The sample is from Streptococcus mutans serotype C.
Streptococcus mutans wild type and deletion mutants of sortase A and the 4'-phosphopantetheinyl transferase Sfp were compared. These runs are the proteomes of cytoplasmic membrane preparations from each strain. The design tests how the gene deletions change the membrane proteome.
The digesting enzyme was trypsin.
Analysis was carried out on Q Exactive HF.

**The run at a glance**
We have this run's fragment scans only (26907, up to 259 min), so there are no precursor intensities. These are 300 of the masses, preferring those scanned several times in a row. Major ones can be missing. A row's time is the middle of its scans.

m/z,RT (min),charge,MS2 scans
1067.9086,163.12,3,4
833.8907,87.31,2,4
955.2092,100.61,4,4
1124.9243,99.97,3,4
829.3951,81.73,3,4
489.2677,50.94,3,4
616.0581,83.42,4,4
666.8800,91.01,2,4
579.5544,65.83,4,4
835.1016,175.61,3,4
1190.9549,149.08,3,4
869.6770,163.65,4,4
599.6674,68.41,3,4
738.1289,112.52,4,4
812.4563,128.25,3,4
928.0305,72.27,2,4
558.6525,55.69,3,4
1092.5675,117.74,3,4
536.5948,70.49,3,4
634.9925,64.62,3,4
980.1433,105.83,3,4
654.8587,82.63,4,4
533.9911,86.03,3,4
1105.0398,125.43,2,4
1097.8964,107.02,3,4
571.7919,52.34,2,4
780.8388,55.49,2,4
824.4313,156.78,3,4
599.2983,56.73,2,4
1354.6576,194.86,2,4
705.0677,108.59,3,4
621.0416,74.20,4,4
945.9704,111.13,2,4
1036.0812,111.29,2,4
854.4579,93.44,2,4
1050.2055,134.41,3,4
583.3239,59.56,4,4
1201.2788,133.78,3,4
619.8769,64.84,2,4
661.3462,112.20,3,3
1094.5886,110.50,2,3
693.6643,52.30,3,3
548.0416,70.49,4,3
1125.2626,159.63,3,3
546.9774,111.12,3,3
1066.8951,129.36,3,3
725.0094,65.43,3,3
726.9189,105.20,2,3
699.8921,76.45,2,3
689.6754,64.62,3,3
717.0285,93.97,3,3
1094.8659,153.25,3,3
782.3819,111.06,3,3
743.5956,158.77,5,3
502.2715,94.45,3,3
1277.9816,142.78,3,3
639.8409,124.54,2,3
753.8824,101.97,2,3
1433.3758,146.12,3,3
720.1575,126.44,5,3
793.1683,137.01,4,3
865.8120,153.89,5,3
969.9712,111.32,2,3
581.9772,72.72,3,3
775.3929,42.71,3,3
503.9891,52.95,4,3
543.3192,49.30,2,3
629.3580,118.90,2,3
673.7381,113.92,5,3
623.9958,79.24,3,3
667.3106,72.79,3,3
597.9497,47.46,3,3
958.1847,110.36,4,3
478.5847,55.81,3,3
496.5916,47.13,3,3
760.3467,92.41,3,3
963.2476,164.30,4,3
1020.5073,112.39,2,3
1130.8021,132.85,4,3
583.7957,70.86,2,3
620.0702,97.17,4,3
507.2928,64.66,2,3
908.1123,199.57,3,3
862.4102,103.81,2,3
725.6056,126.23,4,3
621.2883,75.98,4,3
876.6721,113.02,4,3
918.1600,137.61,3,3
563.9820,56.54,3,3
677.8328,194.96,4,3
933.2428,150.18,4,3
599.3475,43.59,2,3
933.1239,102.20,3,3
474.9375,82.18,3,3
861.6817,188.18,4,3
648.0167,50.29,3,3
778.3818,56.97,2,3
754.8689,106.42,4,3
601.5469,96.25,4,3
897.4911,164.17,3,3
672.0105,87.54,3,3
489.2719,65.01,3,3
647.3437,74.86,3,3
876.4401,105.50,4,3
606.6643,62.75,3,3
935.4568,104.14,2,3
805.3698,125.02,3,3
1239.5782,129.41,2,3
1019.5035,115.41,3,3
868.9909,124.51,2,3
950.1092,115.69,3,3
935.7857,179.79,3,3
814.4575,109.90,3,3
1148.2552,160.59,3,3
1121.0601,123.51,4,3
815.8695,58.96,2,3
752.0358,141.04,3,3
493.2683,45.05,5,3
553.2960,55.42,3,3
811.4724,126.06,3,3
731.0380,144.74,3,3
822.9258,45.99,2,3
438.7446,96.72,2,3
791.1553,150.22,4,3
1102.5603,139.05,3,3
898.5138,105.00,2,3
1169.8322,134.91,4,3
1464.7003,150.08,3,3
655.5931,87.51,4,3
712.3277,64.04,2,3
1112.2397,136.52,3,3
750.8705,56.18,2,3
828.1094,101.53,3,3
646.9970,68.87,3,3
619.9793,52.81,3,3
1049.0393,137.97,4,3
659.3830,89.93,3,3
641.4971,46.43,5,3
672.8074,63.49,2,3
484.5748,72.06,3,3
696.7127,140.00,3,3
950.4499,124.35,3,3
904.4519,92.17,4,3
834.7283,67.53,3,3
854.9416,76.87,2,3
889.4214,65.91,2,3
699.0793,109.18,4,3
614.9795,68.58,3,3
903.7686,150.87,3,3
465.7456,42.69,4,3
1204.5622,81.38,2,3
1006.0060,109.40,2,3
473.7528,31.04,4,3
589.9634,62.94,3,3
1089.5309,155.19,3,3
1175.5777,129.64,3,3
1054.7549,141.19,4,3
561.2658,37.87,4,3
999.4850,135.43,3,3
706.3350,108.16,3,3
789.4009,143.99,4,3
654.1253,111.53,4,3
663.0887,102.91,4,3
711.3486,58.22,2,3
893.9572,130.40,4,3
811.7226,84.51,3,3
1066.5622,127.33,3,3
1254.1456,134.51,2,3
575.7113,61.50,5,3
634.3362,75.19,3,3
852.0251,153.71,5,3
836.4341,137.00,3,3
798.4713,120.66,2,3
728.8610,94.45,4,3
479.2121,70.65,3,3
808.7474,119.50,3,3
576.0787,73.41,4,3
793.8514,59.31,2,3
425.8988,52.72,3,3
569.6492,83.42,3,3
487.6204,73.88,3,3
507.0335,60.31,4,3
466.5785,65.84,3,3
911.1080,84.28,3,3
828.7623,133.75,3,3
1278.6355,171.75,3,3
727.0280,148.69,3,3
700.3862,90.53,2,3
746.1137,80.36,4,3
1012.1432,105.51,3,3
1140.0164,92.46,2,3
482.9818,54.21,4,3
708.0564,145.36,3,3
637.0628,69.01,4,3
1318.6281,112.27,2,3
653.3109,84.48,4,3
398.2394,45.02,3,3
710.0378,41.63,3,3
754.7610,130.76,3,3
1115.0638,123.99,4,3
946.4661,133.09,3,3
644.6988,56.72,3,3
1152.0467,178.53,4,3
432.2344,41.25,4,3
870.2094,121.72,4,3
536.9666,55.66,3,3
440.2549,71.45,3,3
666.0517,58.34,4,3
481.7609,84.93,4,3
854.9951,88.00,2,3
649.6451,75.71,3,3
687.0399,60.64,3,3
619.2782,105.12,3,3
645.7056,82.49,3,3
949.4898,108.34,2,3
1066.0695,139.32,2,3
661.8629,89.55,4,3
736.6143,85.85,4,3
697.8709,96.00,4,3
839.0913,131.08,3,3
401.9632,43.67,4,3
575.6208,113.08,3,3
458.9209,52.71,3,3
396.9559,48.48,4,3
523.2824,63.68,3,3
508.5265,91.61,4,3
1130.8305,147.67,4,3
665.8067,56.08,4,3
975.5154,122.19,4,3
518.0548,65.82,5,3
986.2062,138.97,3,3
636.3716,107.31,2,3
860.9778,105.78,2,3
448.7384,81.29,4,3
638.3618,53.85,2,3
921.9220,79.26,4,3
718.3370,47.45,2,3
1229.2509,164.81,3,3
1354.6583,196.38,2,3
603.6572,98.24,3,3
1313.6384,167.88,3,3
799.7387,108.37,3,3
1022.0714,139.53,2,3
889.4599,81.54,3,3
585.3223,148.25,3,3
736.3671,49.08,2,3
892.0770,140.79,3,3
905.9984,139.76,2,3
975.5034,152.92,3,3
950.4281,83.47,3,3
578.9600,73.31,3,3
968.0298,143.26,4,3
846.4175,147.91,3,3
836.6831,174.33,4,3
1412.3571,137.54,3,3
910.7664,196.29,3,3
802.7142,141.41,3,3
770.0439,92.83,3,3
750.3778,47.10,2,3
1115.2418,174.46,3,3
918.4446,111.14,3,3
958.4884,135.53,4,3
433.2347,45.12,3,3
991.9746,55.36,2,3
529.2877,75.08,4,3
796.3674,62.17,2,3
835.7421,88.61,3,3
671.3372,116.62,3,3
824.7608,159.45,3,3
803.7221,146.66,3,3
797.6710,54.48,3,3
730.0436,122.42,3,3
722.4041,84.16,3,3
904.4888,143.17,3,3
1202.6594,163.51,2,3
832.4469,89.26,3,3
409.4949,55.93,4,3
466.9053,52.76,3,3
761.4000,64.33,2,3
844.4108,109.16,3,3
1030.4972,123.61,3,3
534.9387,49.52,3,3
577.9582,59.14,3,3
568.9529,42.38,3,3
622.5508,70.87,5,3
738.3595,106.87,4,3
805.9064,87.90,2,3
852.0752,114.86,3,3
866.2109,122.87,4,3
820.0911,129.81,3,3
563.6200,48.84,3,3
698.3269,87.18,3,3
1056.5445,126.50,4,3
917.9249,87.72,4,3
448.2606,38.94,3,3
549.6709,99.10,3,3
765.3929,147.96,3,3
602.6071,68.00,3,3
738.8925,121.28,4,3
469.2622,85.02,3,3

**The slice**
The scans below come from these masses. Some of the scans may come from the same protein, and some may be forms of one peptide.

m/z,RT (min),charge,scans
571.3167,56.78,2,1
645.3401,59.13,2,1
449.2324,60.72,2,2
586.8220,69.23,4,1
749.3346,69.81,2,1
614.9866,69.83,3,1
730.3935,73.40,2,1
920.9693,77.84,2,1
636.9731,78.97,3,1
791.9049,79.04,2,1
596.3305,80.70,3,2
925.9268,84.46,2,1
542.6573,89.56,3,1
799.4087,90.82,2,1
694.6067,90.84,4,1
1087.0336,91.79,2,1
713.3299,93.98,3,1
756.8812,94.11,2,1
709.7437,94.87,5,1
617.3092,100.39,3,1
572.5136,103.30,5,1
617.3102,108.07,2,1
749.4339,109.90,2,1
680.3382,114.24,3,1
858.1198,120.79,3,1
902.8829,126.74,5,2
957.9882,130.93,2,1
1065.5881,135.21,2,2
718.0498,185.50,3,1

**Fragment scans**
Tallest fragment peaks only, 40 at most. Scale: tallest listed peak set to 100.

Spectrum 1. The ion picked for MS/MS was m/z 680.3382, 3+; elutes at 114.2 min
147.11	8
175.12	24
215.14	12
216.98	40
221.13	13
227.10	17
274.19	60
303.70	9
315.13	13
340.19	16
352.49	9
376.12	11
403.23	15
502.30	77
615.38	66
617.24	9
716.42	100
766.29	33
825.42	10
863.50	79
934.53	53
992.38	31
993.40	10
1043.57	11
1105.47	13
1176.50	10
Proposed sequence: MKMEDMPELAFTLVEVR
Conf.: 99%
Next best: none close
Marked peaks: y1 = 175.12; internal TL = 215.14; internal PE = 227.10; y2 = 274.19; internal PEL = 340.19; internal MED = 376.12; y3 = 403.23; y4 = 502.30; y5 = 615.38; b5-H2O = 617.24; y6 = 716.42; b6 = 766.29; y7 = 863.50; y8 = 934.53; b8 = 992.38; b9 = 1105.47; b10 = 1176.50

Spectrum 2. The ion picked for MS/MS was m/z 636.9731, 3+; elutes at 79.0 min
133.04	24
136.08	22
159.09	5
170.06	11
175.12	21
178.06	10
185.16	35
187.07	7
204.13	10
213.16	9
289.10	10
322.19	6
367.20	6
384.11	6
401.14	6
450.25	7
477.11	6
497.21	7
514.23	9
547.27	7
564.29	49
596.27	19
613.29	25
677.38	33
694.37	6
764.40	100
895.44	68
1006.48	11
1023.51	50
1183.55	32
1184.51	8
Proposed sequence: IVDGNNLC[Carbamidomethyl]QMSLNQFR
Conf.: 99%
Next best: none close
Marked peaks: Imm-C(cam) = 133.04; y1 = 175.12; a2 = 185.16; b2 = 213.16; internal C[Carbamidomethyl]Q = 289.10; y2 = 322.19; b4-H2O = 367.20; internal DGNN = 401.14; y3 = 450.25; y4-NH3 = 547.27; y4 = 564.29; b6-NH3 = 596.27; b6 = 613.29; y5 = 677.38; y6 = 764.40; y7 = 895.44; y8-NH3 = 1006.48; y8 = 1023.51; y9 = 1183.55

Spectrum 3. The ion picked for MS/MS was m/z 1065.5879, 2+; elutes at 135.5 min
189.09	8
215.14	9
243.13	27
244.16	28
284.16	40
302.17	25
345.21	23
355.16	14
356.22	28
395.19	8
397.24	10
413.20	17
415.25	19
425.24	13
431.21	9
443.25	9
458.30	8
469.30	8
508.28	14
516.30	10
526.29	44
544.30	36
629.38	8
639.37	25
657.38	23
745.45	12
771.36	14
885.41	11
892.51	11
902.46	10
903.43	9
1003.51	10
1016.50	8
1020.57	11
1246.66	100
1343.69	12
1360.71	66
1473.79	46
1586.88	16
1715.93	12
Proposed sequence: TSILEIINPEQFSSIITPK
Conf.: 99%
Next best: none close
Marked peaks: b2 = 189.09; internal IT = 215.14; internal LE = 243.13; y2 = 244.16; b3-H2O = 284.16; b3 = 302.17; y3 = 345.21; internal PEQ = 355.16; internal ILE = 356.22; b4-H2O = 397.24; b4 = 415.25; internal SILE = 443.25; y4 = 458.30; internal ILEI = 469.30; a5 = 516.30; b5-H2O = 526.29; b5 = 544.30; a6 = 629.38; b6-H2O = 639.37; b6 = 657.38; y7 = 745.45; y8 = 892.51; y9 = 1020.57; y11 = 1246.66; y12-NH3 = 1343.69; y12 = 1360.71; y13 = 1473.79; y14 = 1586.88; y15 = 1715.93

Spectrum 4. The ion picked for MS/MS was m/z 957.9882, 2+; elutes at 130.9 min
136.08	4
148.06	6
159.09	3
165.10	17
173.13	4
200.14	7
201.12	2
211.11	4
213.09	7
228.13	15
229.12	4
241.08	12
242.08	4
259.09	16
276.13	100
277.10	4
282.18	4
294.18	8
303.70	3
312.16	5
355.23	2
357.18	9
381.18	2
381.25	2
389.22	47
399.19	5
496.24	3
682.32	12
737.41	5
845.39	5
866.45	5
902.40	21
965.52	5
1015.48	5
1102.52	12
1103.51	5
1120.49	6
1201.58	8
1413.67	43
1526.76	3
Proposed sequence: FQLLPDVSIGYWSDFK
Conf.: 99%
Next best: none close
Marked peaks: Imm-Y = 136.08; Imm-W = 159.09; internal SI-CO = 173.13; internal SI = 201.12; internal PD = 213.09; b2 = 276.13; y2 = 294.18; internal PDV = 312.16; internal QLL = 355.23; b3 = 389.22; internal PDVS = 399.19; y4 = 496.24; y5 = 682.32; y6 = 845.39; y7 = 902.40; y8 = 1015.48; y9 = 1102.52; y10 = 1201.58; y12 = 1413.67; y13 = 1526.76

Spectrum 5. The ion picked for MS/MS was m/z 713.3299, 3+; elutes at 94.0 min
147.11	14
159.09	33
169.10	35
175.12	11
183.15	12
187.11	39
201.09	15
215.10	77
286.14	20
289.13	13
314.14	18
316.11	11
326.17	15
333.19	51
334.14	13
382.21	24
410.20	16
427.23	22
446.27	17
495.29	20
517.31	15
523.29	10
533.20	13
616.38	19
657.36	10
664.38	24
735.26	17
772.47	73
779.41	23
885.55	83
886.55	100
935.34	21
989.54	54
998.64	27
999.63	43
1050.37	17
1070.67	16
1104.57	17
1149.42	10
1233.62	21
Proposed sequence: VDAESDC[Carbamidomethyl]KEDPLDFALWK
Conf.: 99%
Next best: none close
Marked peaks: y1 = 147.11; Imm-W = 159.09; a2 = 187.11; b2 = 215.10; b3 = 286.14; internal DAE = 316.11; internal DPL = 326.17; y2 = 333.19; internal DFA = 334.14; y3 = 446.27; y4 = 517.31; internal DC[Carbamidomethyl]KE = 533.20; internal PLDFAL = 657.36; y5 = 664.38; y6 = 779.41; y8 = 989.54; y9 = 1104.57; b10 = 1149.42; y10 = 1233.62
Probably mixed in: LGANAILGVSIAVAR, charge 2, m/z 712.93; its peaks: y1 = 175.12; b5 = 427.23; y6 = 616.38; y8 = 772.47; y9 = 885.55; y10 = 998.64

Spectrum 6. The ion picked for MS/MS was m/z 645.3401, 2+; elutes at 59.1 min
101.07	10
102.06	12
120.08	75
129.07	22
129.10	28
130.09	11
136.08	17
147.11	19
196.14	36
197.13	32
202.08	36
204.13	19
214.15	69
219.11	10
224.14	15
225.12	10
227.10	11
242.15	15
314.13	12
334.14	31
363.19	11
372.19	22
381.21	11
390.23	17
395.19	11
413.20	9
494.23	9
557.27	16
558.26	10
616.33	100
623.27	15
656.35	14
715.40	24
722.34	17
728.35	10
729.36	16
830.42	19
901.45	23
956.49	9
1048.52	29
Proposed sequence: QIFADVPESVGK
Conf.: 99%
Next best: none close
Marked peaks: a1 = 101.07; Imm-E = 102.06; Imm-F = 120.08; y1-H2O = 129.10; y1-NH3 = 130.09; y1 = 147.11; internal VP = 197.13; y2 = 204.13; a2 = 214.15; internal FA = 219.11; b2-H2O = 224.14; b2-NH3 = 225.12; internal PE = 227.10; b2 = 242.15; internal PES = 314.13; internal FAD = 334.14; b3-NH3 = 372.19; y4 = 390.23; internal VPES = 413.20; b5-H2O = 557.27; b5-NH3 = 558.26; y6 = 616.33; y7 = 715.40; y8 = 830.42; y9 = 901.45; y10 = 1048.52

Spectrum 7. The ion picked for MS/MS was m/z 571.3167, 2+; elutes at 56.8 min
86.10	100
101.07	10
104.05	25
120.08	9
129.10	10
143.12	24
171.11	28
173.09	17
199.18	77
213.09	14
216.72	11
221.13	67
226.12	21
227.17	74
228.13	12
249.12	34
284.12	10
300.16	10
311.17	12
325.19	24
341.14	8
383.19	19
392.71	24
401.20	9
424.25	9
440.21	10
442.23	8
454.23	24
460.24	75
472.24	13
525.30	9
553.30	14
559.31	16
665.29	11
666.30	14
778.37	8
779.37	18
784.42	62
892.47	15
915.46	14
Proposed sequence: LLMPQVPTDK
Conf.: 90%
Next best: none close
Marked peaks: Imm-L/I = 86.10; Imm-Q = 101.07; Imm-M = 104.05; y1-H2O = 129.10; a2 = 199.18; internal PQ = 226.12; b2 = 227.17; internal QV = 228.13; internal PQV = 325.19; y7^2 = 392.71; y4-H2O = 442.23; y4 = 460.24; y5 = 559.31; y7 = 784.42; y8 = 915.46

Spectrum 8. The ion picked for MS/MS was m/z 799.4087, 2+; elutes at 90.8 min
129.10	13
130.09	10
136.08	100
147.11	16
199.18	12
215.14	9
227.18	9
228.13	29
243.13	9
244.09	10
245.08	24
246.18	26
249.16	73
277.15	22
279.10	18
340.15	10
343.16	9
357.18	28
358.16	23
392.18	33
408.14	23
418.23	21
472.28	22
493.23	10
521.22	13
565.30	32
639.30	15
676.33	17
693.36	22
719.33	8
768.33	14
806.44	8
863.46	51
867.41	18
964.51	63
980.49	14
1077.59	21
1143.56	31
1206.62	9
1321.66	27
Proposed sequence: LYDELTGIQFGDVK
Conf.: 99%
Next best: none close
Marked peaks: y1-H2O = 129.10; y1-NH3 = 130.09; Imm-Y = 136.08; y1 = 147.11; internal LT = 215.14; internal EL = 243.13; internal DE = 245.08; y2 = 246.18; a2 = 249.16; b2 = 277.15; internal YD = 279.10; internal DEL-H2O = 340.15; internal DEL = 358.16; b3 = 392.18; internal YDE = 408.14; y4 = 418.23; a4 = 493.23; b4 = 521.22; y5 = 565.30; y6-NH3 = 676.33; y6 = 693.36; y7 = 806.44; y8 = 863.46; y9 = 964.51; y10 = 1077.59; y12 = 1321.66
Probably mixed in: LNEVYLVESEFEK, charge 2, m/z 799.90; its peaks: b2 = 228.13; b3 = 357.18; y5 = 639.30; y6 = 768.33; y7 = 867.41; y8 = 980.49; y9 = 1143.56

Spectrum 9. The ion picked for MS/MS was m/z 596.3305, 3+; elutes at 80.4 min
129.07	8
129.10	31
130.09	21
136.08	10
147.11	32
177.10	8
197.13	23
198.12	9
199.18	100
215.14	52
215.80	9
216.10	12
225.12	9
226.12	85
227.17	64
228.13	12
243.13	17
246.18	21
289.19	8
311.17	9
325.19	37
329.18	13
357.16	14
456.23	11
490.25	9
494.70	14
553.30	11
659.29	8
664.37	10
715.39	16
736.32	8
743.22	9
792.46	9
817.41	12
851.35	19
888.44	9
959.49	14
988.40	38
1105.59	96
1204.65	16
Against scan 7, the neutral mass is about 645.35 Da heavier. Recurring here: that scan's b2. Shifted by that mass, divided by the ion's charge: scan 7's y4 to 1105.59 (y10 here), y5 to 1204.65 (y11 here), y7^2 to 715.39 (y13^2 here).
Proposed sequence: LLMPQVPTDKFIDAAK
Conf.: 99%
Next best: none close
Marked peaks: y1-H2O = 129.10; y1-NH3 = 130.09; y1 = 147.11; internal VP = 197.13; internal PQ-CO = 198.12; a2 = 199.18; internal PQ = 226.12; b2 = 227.17; internal QV = 228.13; y3 = 289.19; internal PQV = 325.19; internal MPQ = 357.16; internal MPQV = 456.23; y10^2 = 553.30; y6 = 664.37; y13^2 = 715.39; y7 = 792.46; y10 = 1105.59; y11 = 1204.65
Probably mixed in: ELLLNTIHDMDDEVK, charge 3, m/z 595.63; its peaks: b2 = 243.13; y2 = 246.18; y4 = 490.25; y6 = 736.32; y7 = 851.35; y8 = 988.40

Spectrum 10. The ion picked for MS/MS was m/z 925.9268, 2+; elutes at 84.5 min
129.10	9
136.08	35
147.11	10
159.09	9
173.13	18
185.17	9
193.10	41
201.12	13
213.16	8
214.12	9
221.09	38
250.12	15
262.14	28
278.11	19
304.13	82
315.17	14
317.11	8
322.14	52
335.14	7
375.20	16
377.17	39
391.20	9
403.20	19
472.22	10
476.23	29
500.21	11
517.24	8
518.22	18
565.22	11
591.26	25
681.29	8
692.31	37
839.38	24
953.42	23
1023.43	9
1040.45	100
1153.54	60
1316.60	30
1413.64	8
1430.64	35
Proposed sequence: GYTVNYISNFTDVDDK
Conf.: 99%
Next best: none close
Marked peaks: y1-H2O = 129.10; Imm-Y = 136.08; y1 = 147.11; internal TV-CO = 173.13; a2 = 193.10; internal TV = 201.12; internal VN = 214.12; b2 = 221.09; internal NY-CO = 250.12; y2 = 262.14; internal NY = 278.11; b3-H2O = 304.13; internal TVN = 315.17; b3 = 322.14; y3 = 377.17; internal NYI = 391.20; b4-H2O = 403.20; y4 = 476.23; b5-H2O = 517.24; b5-NH3 = 518.22; y5 = 591.26; b6-NH3 = 681.29; y6 = 692.31; y7 = 839.38; y8 = 953.42; y9-NH3 = 1023.43; y9 = 1040.45; y10 = 1153.54; y11 = 1316.60; y12 = 1430.64

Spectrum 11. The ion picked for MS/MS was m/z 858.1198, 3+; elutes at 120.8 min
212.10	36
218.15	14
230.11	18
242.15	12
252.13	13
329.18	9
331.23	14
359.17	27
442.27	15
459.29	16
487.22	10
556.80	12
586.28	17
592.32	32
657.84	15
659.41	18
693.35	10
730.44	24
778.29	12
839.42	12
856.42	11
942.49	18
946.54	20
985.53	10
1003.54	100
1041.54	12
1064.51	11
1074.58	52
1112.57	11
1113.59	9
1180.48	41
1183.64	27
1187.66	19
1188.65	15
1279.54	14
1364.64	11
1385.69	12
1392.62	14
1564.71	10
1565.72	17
Proposed sequence: TDELEIIIGGSGSLSTFFRLFNR
Conf.: 20%
Next best: M[Oxidation]TKIHIMETVLRDGQQSQIATR [5%]
Marked peaks under the best match: b10 = 1041.54; b14 = 1385.69

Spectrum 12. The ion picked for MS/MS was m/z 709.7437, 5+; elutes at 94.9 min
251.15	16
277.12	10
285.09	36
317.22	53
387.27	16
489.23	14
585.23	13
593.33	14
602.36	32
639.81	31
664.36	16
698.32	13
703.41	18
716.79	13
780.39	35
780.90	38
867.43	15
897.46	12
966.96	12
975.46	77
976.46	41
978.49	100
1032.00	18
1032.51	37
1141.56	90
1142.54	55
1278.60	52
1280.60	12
Proposed sequence: WDDGKLTEDATLHISESSPALHYGQEAFEGLK
Conf.: 90%
Next best: none close
Marked peaks: internal LH = 251.15; internal FE = 277.12; y3 = 317.22; b5-NH3 = 585.23; y5 = 593.33; y11^2 = 639.81; y6 = 664.36; b6-NH3 = 698.32; y14^2 = 780.39; y14^2+i = 780.90; y16^2 = 867.43; y18-NH3^2 = 966.96; y18^2 = 975.46; y9 = 978.49; y19^2 = 1032.00; y19^2+i = 1032.51; y10 = 1141.56; y11 = 1278.60

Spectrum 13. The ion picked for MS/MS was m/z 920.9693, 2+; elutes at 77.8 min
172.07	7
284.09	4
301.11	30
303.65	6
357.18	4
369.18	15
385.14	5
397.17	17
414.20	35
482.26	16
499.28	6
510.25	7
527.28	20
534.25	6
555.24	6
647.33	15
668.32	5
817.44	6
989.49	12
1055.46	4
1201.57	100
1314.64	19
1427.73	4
Proposed sequence: GNELIIPDGDAVIQSGDK
Conf.: 99%
Next best: none close
Marked peaks: b2 = 172.07; b3-NH3 = 284.09; b3 = 301.11; internal NEL = 357.18; internal PDGD = 385.14; b4-NH3 = 397.17; b4 = 414.20; a5 = 499.28; b5-NH3 = 510.25; b5 = 527.28; y5 = 534.25; internal PDGDAV = 555.24; y6 = 647.33; y8 = 817.44; y10 = 989.49; y12 = 1201.57; y13 = 1314.64; y14 = 1427.73

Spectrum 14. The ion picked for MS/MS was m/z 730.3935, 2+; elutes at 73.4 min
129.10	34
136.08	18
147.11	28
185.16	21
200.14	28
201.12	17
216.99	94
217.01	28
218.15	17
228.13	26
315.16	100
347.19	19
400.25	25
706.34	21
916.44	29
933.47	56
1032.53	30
Proposed sequence: LSNLVQVDMIEAK
Conf.: 99%
Next best: none close
Marked peaks: y1-H2O = 129.10; y1 = 147.11; y2-H2O = 200.14; b2 = 201.12; y2 = 218.15; internal NL = 228.13; b3 = 315.16; y3 = 347.19; y6 = 706.34; y8-NH3 = 916.44; y8 = 933.47; y9 = 1032.53

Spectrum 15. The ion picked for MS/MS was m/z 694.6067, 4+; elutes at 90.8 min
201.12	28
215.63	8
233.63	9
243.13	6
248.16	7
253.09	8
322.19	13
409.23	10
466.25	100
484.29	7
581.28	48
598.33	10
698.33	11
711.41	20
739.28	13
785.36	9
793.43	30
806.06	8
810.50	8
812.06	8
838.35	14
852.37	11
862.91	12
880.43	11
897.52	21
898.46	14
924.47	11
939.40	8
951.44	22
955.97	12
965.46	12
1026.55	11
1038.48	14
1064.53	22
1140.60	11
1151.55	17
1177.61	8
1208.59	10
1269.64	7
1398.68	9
Proposed sequence: SLVEEEHDVILIEENESVLNHVTK
Conf.: 99%
Next best: none close
Marked peaks: b2 = 201.12; y2 = 248.16; y4 = 484.29; y5 = 598.33; y6 = 711.41; y8 = 897.52; b8 = 939.40; y9 = 1026.55; b9 = 1038.48; y10 = 1140.60; b10 = 1151.55; y11 = 1269.64; y12 = 1398.68

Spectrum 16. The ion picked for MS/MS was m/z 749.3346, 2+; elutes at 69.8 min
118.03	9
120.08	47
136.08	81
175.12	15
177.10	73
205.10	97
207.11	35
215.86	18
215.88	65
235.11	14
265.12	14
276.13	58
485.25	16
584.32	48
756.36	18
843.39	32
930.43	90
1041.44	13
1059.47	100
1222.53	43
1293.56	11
Proposed sequence: GFAYESSGDVYFR
Conf.: 99%
Next best: none close
Marked peaks: Imm-F = 120.08; Imm-Y = 136.08; y1 = 175.12; a2 = 177.10; b2 = 205.10; internal AY-CO = 207.11; internal AY = 235.11; b3 = 276.13; y3 = 485.25; y4 = 584.32; y6 = 756.36; y7 = 843.39; y8 = 930.43; y9-H2O = 1041.44; y9 = 1059.47; y10 = 1222.53; y11 = 1293.56

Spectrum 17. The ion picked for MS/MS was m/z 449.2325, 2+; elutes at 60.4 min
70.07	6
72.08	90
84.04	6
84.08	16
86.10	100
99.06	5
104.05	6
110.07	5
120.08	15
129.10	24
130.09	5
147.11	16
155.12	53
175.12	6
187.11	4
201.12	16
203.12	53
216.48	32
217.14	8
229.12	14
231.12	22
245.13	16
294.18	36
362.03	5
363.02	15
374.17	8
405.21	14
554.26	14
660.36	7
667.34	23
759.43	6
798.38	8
Proposed sequence: VMLMEFK
Conf.: 99%
Next best: none close
Marked peaks: Imm-V = 72.08; Imm-E-H2O = 84.04; Imm-K-NH3 = 84.08; Imm-L/I = 86.10; Imm-M = 104.05; Imm-F = 120.08; y1-H2O = 129.10; y1-NH3 = 130.09; y1 = 147.11; a2 = 203.12; internal ML-CO = 217.14; b2 = 231.12; internal ML = 245.13; y2 = 294.18; internal LME = 374.17; y3-H2O = 405.21; y4 = 554.26; y5 = 667.34; y6 = 798.38

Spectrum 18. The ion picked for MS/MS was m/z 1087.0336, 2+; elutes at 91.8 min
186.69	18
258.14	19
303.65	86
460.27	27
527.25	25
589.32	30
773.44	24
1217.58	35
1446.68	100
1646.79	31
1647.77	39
Proposed sequence: LGNNQSITQEEADAIEAIEK
Conf.: 90%
Next best: none close
Marked peaks: y2-H2O = 258.14; y4 = 460.27; b5 = 527.25; y5 = 589.32; y7 = 773.44; y11 = 1217.58; y13 = 1446.68; y15 = 1646.79

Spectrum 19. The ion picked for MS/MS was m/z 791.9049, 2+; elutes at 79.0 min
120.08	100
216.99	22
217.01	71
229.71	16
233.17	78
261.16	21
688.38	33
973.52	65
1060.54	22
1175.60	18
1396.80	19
Proposed sequence: LFFDSPTSPTLTEK
Conf.: 90%
Next best: none close
Marked peaks: Imm-F = 120.08; a2 = 233.17; b2 = 261.16; y6 = 688.38; y9 = 973.52; y10 = 1060.54; y11 = 1175.60

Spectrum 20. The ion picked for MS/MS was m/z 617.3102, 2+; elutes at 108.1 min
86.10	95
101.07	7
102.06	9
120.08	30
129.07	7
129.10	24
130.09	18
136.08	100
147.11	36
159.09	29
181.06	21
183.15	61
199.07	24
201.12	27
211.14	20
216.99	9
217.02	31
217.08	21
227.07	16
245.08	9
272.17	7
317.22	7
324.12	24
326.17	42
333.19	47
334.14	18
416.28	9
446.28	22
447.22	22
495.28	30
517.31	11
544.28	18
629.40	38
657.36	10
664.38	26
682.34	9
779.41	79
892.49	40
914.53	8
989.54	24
Against scan 5, the neutral mass is about 904.36 Da lighter. Shared peaks include that scan's y1, y2, y3, y4, y5, y6 and y8.
Proposed sequence: EDPLDFALWK
Conf.: 99%
Next best: none close
Marked peaks: Imm-L/I = 86.10; a1 = 102.06; Imm-F = 120.08; y1-H2O = 129.10; y1-NH3 = 130.09; y1 = 147.11; Imm-W = 159.09; internal PL-CO = 183.15; internal PL = 211.14; a2 = 217.08; b2-H2O = 227.07; b2 = 245.08; b3-H2O = 324.12; internal DPL = 326.17; y2 = 333.19; internal DFA = 334.14; y3 = 446.28; internal LDFA = 447.22; y8^2 = 495.28; y4 = 517.31; y9-NH3^2 = 544.28; internal PLDFAL = 657.36; y5 = 664.38; y6 = 779.41; y7 = 892.49; y8 = 989.54

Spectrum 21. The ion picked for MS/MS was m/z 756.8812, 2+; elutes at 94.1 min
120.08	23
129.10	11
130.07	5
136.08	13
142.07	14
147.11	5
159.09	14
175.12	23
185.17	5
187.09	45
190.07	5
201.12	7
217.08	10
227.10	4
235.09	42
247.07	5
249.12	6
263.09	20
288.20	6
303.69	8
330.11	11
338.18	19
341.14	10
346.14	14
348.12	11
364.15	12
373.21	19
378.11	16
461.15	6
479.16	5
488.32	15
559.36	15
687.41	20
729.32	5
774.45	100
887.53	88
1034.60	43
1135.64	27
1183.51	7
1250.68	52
Proposed sequence: MMDTFLSQASLIR
Conf.: 99%
Next best: none close
Marked peaks: Imm-F = 120.08; y1 = 175.12; internal LS = 201.12; internal DT = 217.08; a2 = 235.09; internal MD = 247.07; internal TF = 249.12; b2 = 263.09; y2 = 288.20; internal MDT-H2O = 330.11; internal DTF-H2O = 346.14; internal MDT = 348.12; internal DTF = 364.15; b3 = 378.11; b4-H2O = 461.15; b4 = 479.16; y4 = 488.32; y5 = 559.36; y6 = 687.41; y7 = 774.45; y8 = 887.53; y9 = 1034.60; y10 = 1135.64; y11 = 1250.68

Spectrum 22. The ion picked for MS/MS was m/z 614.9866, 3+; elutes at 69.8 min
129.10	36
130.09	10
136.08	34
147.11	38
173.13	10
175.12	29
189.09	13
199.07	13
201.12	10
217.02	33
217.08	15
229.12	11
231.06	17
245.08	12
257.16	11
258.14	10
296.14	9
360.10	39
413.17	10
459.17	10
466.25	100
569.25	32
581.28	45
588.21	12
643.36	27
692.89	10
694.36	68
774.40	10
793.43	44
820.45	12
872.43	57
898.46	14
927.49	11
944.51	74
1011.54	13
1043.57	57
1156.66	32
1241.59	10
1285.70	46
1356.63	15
Proposed sequence: unknown

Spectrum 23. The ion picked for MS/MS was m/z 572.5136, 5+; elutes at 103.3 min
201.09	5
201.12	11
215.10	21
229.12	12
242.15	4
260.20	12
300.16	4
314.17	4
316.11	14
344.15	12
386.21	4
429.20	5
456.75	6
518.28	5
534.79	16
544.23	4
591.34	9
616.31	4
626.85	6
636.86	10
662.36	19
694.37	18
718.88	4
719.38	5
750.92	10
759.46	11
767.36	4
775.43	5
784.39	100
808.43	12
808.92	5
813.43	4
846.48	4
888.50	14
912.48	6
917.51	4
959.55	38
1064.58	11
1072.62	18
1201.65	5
Proposed sequence: ALSDKFIAAFKEDVAALGVKPATENPR
Conf.: 99%
Next best: none close
Marked peaks: internal LS = 201.12; internal DV = 215.10; internal VAA = 242.15; internal EDV = 344.15; y3 = 386.21; y8^2 = 456.75; y24^5 = 518.28; y10^2 = 534.79; y11^2 = 591.34; y5 = 616.31; y12^2 = 626.85; b6 = 662.36; b13^2 = 718.88; b13^2+i = 719.38; y7-NH3 = 767.36; b7 = 775.43; y7 = 784.39; b8 = 846.48; y8 = 912.48; b9 = 917.51; b10 = 1064.58

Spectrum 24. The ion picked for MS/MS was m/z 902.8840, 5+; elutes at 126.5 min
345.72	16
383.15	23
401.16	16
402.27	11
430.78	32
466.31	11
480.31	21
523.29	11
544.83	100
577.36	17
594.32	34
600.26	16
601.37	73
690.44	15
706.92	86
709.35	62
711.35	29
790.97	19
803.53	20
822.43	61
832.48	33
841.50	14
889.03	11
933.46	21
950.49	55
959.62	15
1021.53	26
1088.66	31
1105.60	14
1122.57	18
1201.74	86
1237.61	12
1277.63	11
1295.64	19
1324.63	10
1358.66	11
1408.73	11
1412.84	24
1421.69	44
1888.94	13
Proposed sequence: RVLAHLLGVELPNPATISEESIVIAHDLTPSDTAQLDANYVK
Conf.: 90%
Next best: none close
Marked peaks: b6^2 = 345.72; internal TPSD = 401.16; b7^2 = 402.27; b8^2 = 430.78; b9^2 = 480.31; y4 = 523.29; b10^2 = 544.83; b5 = 577.36; y5 = 594.32; internal PSDTAQ = 600.26; b11^2 = 601.37; b6 = 690.44; b13^2 = 706.92; y6 = 709.35; y13^2 = 711.35; b15^2 = 790.97; b7 = 803.53; y7 = 822.43; b16-H2O^2 = 832.48; b16^2 = 841.50; b17-H2O^2 = 889.03; y8-NH3 = 933.46; y8 = 950.49; b9 = 959.62; y9 = 1021.53; b10 = 1088.66; b21-NH3^2 = 1105.60; y10 = 1122.57; b11 = 1201.74; y11 = 1237.61; y12 = 1324.63; y25^2 = 1358.66; b13 = 1412.84; y13 = 1421.69

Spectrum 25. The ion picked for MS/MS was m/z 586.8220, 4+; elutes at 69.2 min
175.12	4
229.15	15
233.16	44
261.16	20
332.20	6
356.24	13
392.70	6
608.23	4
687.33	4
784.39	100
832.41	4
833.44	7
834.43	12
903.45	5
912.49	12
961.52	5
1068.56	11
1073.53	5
Relative to scan 23, this peptide measures about 514.27 Da lighter. Recurring here: scan 23's y7 and y8. Shifted by that mass: that scan's b7 to 261.16 (b2 here).
Proposed sequence: FIAAFKEDVAALGVKPATENPR
Conf.: 90%
Next best: none close
Marked peaks: y1 = 175.12; a2 = 233.16; b2 = 261.16; b3 = 332.20; y7^2 = 392.70; y6 = 687.33; y7 = 784.39; y8 = 912.49

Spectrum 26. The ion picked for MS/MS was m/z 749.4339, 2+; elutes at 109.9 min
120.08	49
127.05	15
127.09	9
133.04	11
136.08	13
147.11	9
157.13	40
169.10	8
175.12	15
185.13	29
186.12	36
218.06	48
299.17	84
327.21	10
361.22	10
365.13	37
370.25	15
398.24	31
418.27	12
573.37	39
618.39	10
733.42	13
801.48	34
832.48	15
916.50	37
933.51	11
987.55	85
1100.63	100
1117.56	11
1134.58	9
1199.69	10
Proposed sequence: AINVLADLDIVSVR
Conf.: 99%
Next best: none close
Marked peaks: a2 = 157.13; y1 = 175.12; b2 = 185.13; b3 = 299.17; y3 = 361.22; a4 = 370.25; b4 = 398.24; y5 = 573.37; y7 = 801.48; y8 = 916.50; y9 = 987.55; y10 = 1100.63; y11 = 1199.69

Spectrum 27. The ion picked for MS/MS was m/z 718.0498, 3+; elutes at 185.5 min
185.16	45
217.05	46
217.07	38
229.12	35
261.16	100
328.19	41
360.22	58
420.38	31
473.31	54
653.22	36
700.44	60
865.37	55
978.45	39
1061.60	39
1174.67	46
Proposed sequence: VIDYMQDIIDFVQVLVNK
Conf.: 90%
Next best: none close
Marked peaks: a2 = 185.16; internal ID = 229.12; y2 = 261.16; b3 = 328.19; y3 = 360.22; y4 = 473.31; y6 = 700.44; b7 = 865.37; b8 = 978.45; y9 = 1061.60; y10 = 1174.67

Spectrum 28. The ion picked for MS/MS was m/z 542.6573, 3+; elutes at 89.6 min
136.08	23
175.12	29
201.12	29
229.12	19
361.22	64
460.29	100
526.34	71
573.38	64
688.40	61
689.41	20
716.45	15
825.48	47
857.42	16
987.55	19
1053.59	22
Against scan 26, this peptide measures about 128.10 Da heavier. The peaks in common include scan 26's y1, y3, y5 and y9. Moved by the same mass: that scan's b4 to 526.34 (b5 here).
Proposed sequence: KAINVLADLDIVSVR
Conf.: 99%
Next best: none close
Marked peaks: y1 = 175.12; internal DL-CO = 201.12; internal DL = 229.12; y3 = 361.22; y4 = 460.29; b5 = 526.34; y5 = 573.38; y6 = 688.40; b8 = 825.48; y9 = 987.55; b10 = 1053.59

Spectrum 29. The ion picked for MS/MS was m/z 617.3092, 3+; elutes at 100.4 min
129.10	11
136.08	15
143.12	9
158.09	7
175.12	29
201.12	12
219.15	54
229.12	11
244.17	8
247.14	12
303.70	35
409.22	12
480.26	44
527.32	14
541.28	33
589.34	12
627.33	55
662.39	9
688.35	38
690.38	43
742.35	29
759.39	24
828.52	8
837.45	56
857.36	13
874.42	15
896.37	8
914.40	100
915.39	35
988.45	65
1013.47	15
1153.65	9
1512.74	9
Proposed sequence: KGDILYFVGDDFAFSR
Conf.: 99%
Next best: none close
Marked peaks: Imm-Y = 136.08; y1-NH3 = 158.09; y1 = 175.12; internal DI-CO = 201.12; internal FV-CO = 219.15; internal DI = 229.12; internal FV = 247.14; y3 = 409.22; y4 = 480.26; b5 = 527.32; y5 = 627.33; a6 = 662.39; b6 = 690.38; y6 = 742.35; b7 = 837.45; y8 = 914.40; y9 = 1013.47

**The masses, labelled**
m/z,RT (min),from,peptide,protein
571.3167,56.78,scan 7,LLMPQVPTDK,Branched-chain-amino-acid aminotransferase (A0AAX1K3V3)
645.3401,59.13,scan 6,QIFADVPESVGK,Polyketide cyclase (Q8DVN6)
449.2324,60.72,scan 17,VMLMEFK,trkA
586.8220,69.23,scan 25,FIAAFKEDVAALGVKPATENPR,cysS
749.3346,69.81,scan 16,GFAYESSGDVYFR,cysS
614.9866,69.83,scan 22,unassigned,-
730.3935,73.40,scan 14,LSNLVQVDMIEAK,rqcH
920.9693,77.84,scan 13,GNELIIPDGDAVIQSGDK,trkA
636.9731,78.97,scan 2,IVDGNNLC[Carbamidomethyl]QMSLNQFR,trkA
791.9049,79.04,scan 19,LFFDSPTSPTLTEK,rqcH
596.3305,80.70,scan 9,LLMPQVPTDKFIDAAK,Branched-chain-amino-acid aminotransferase (A0AAX1K3V3)
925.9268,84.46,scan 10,GYTVNYISNFTDVDDK,cysS
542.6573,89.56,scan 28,KAINVLADLDIVSVR,GntR family transcriptional regulator (A0AAX1K4J9)
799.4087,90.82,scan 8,LYDELTGIQFGDVK,Branched-chain-amino-acid aminotransferase (A0AAX1K3V3)
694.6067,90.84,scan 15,SLVEEEHDVILIEENESVLNHVTK,trkA
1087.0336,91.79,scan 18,LGNNQSITQEEADAIEAIEK,PTS sugar transporter subunit IIB (A0AAX1K2C7)
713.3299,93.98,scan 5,VDAESDC[Carbamidomethyl]KEDPLDFALWK,cysS
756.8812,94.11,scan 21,MMDTFLSQASLIR,GntR family transcriptional regulator (A0AAX1K4J9)
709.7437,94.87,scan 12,WDDGKLTEDATLHISESSPALHYGQEAFEGLK,Branched-chain-amino-acid aminotransferase (A0AAX1K3V3)
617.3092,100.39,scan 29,KGDILYFVGDDFAFSR,GntR family transcriptional regulator (A0AAX1K4J9)
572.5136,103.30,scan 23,ALSDKFIAAFKEDVAALGVKPATENPR,cysS
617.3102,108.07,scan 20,EDPLDFALWK,cysS
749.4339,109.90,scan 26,AINVLADLDIVSVR,GntR family transcriptional regulator (A0AAX1K4J9)
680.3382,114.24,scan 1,MKMEDMPELAFTLVEVR,Polyketide cyclase (Q8DVN6)
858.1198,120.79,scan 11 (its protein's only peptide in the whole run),TDELEIIIGGSGSLSTFFRLFNR (only a guess),"comC, if the peptide is right (rests on one peptide)"
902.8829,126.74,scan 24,RVLAHLLGVELPNPATISEESIVIAHDLTPSDTAQLDANYVK,-
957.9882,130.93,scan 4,FQLLPDVSIGYWSDFK,PTS sugar transporter subunit IIB (A0AAX1K2C7)
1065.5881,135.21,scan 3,TSILEIINPEQFSSIITPK,trkA
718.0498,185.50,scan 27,VIDYMQDIIDFVQVLVNK,a variant or close relative of cysS

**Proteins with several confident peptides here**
- Scans 1 and 6: 2 peptides of Polyketide cyclase (SMU_440, Q8DVN6). These scans cover residues 50-66 and 119-130 of its 138 residues.
- Scans 2, 3, 13, 15 and 17: 5 peptides of Trk system potassium uptake protein TrkA (trkA, Q8DSR3). These scans cover residues 18-41, 150-172, 186-203 and 329-347 of its 451 residues.
- Scans 4 and 18: 2 peptides of PTS sugar transporter subunit IIB (IGS65_008840, A0AAX1K2C7). These scans cover residues 118-137 and 144-159 of its 164 residues.
- Scans 5, 10, 16, 20, 23, 25 and 27: 7 peptides of Cysteine--tRNA ligase (cysS, Q8DWA9) or of its close relatives.
- Scans 7, 8, 9 and 12: 4 peptides of Branched-chain-amino-acid aminotransferase (IGS65_002285, A0AAX1K3V3). These scans cover residues 30-61, 89-104 and 317-330 of its 341 residues.
- Scans 14 and 19: 2 peptides of Rqc2 homolog RqcH (rqcH, A0AAX1K3R5). These scans cover residues 224-237 and 502-514 of its 549 residues.
- Scans 21, 26, 28 and 29: 4 peptides of GntR family transcriptional regulator (IGS65_002930, A0AAX1K4J9). These scans cover residues 54-68, 118-130 and 187-202 of its 210 residues.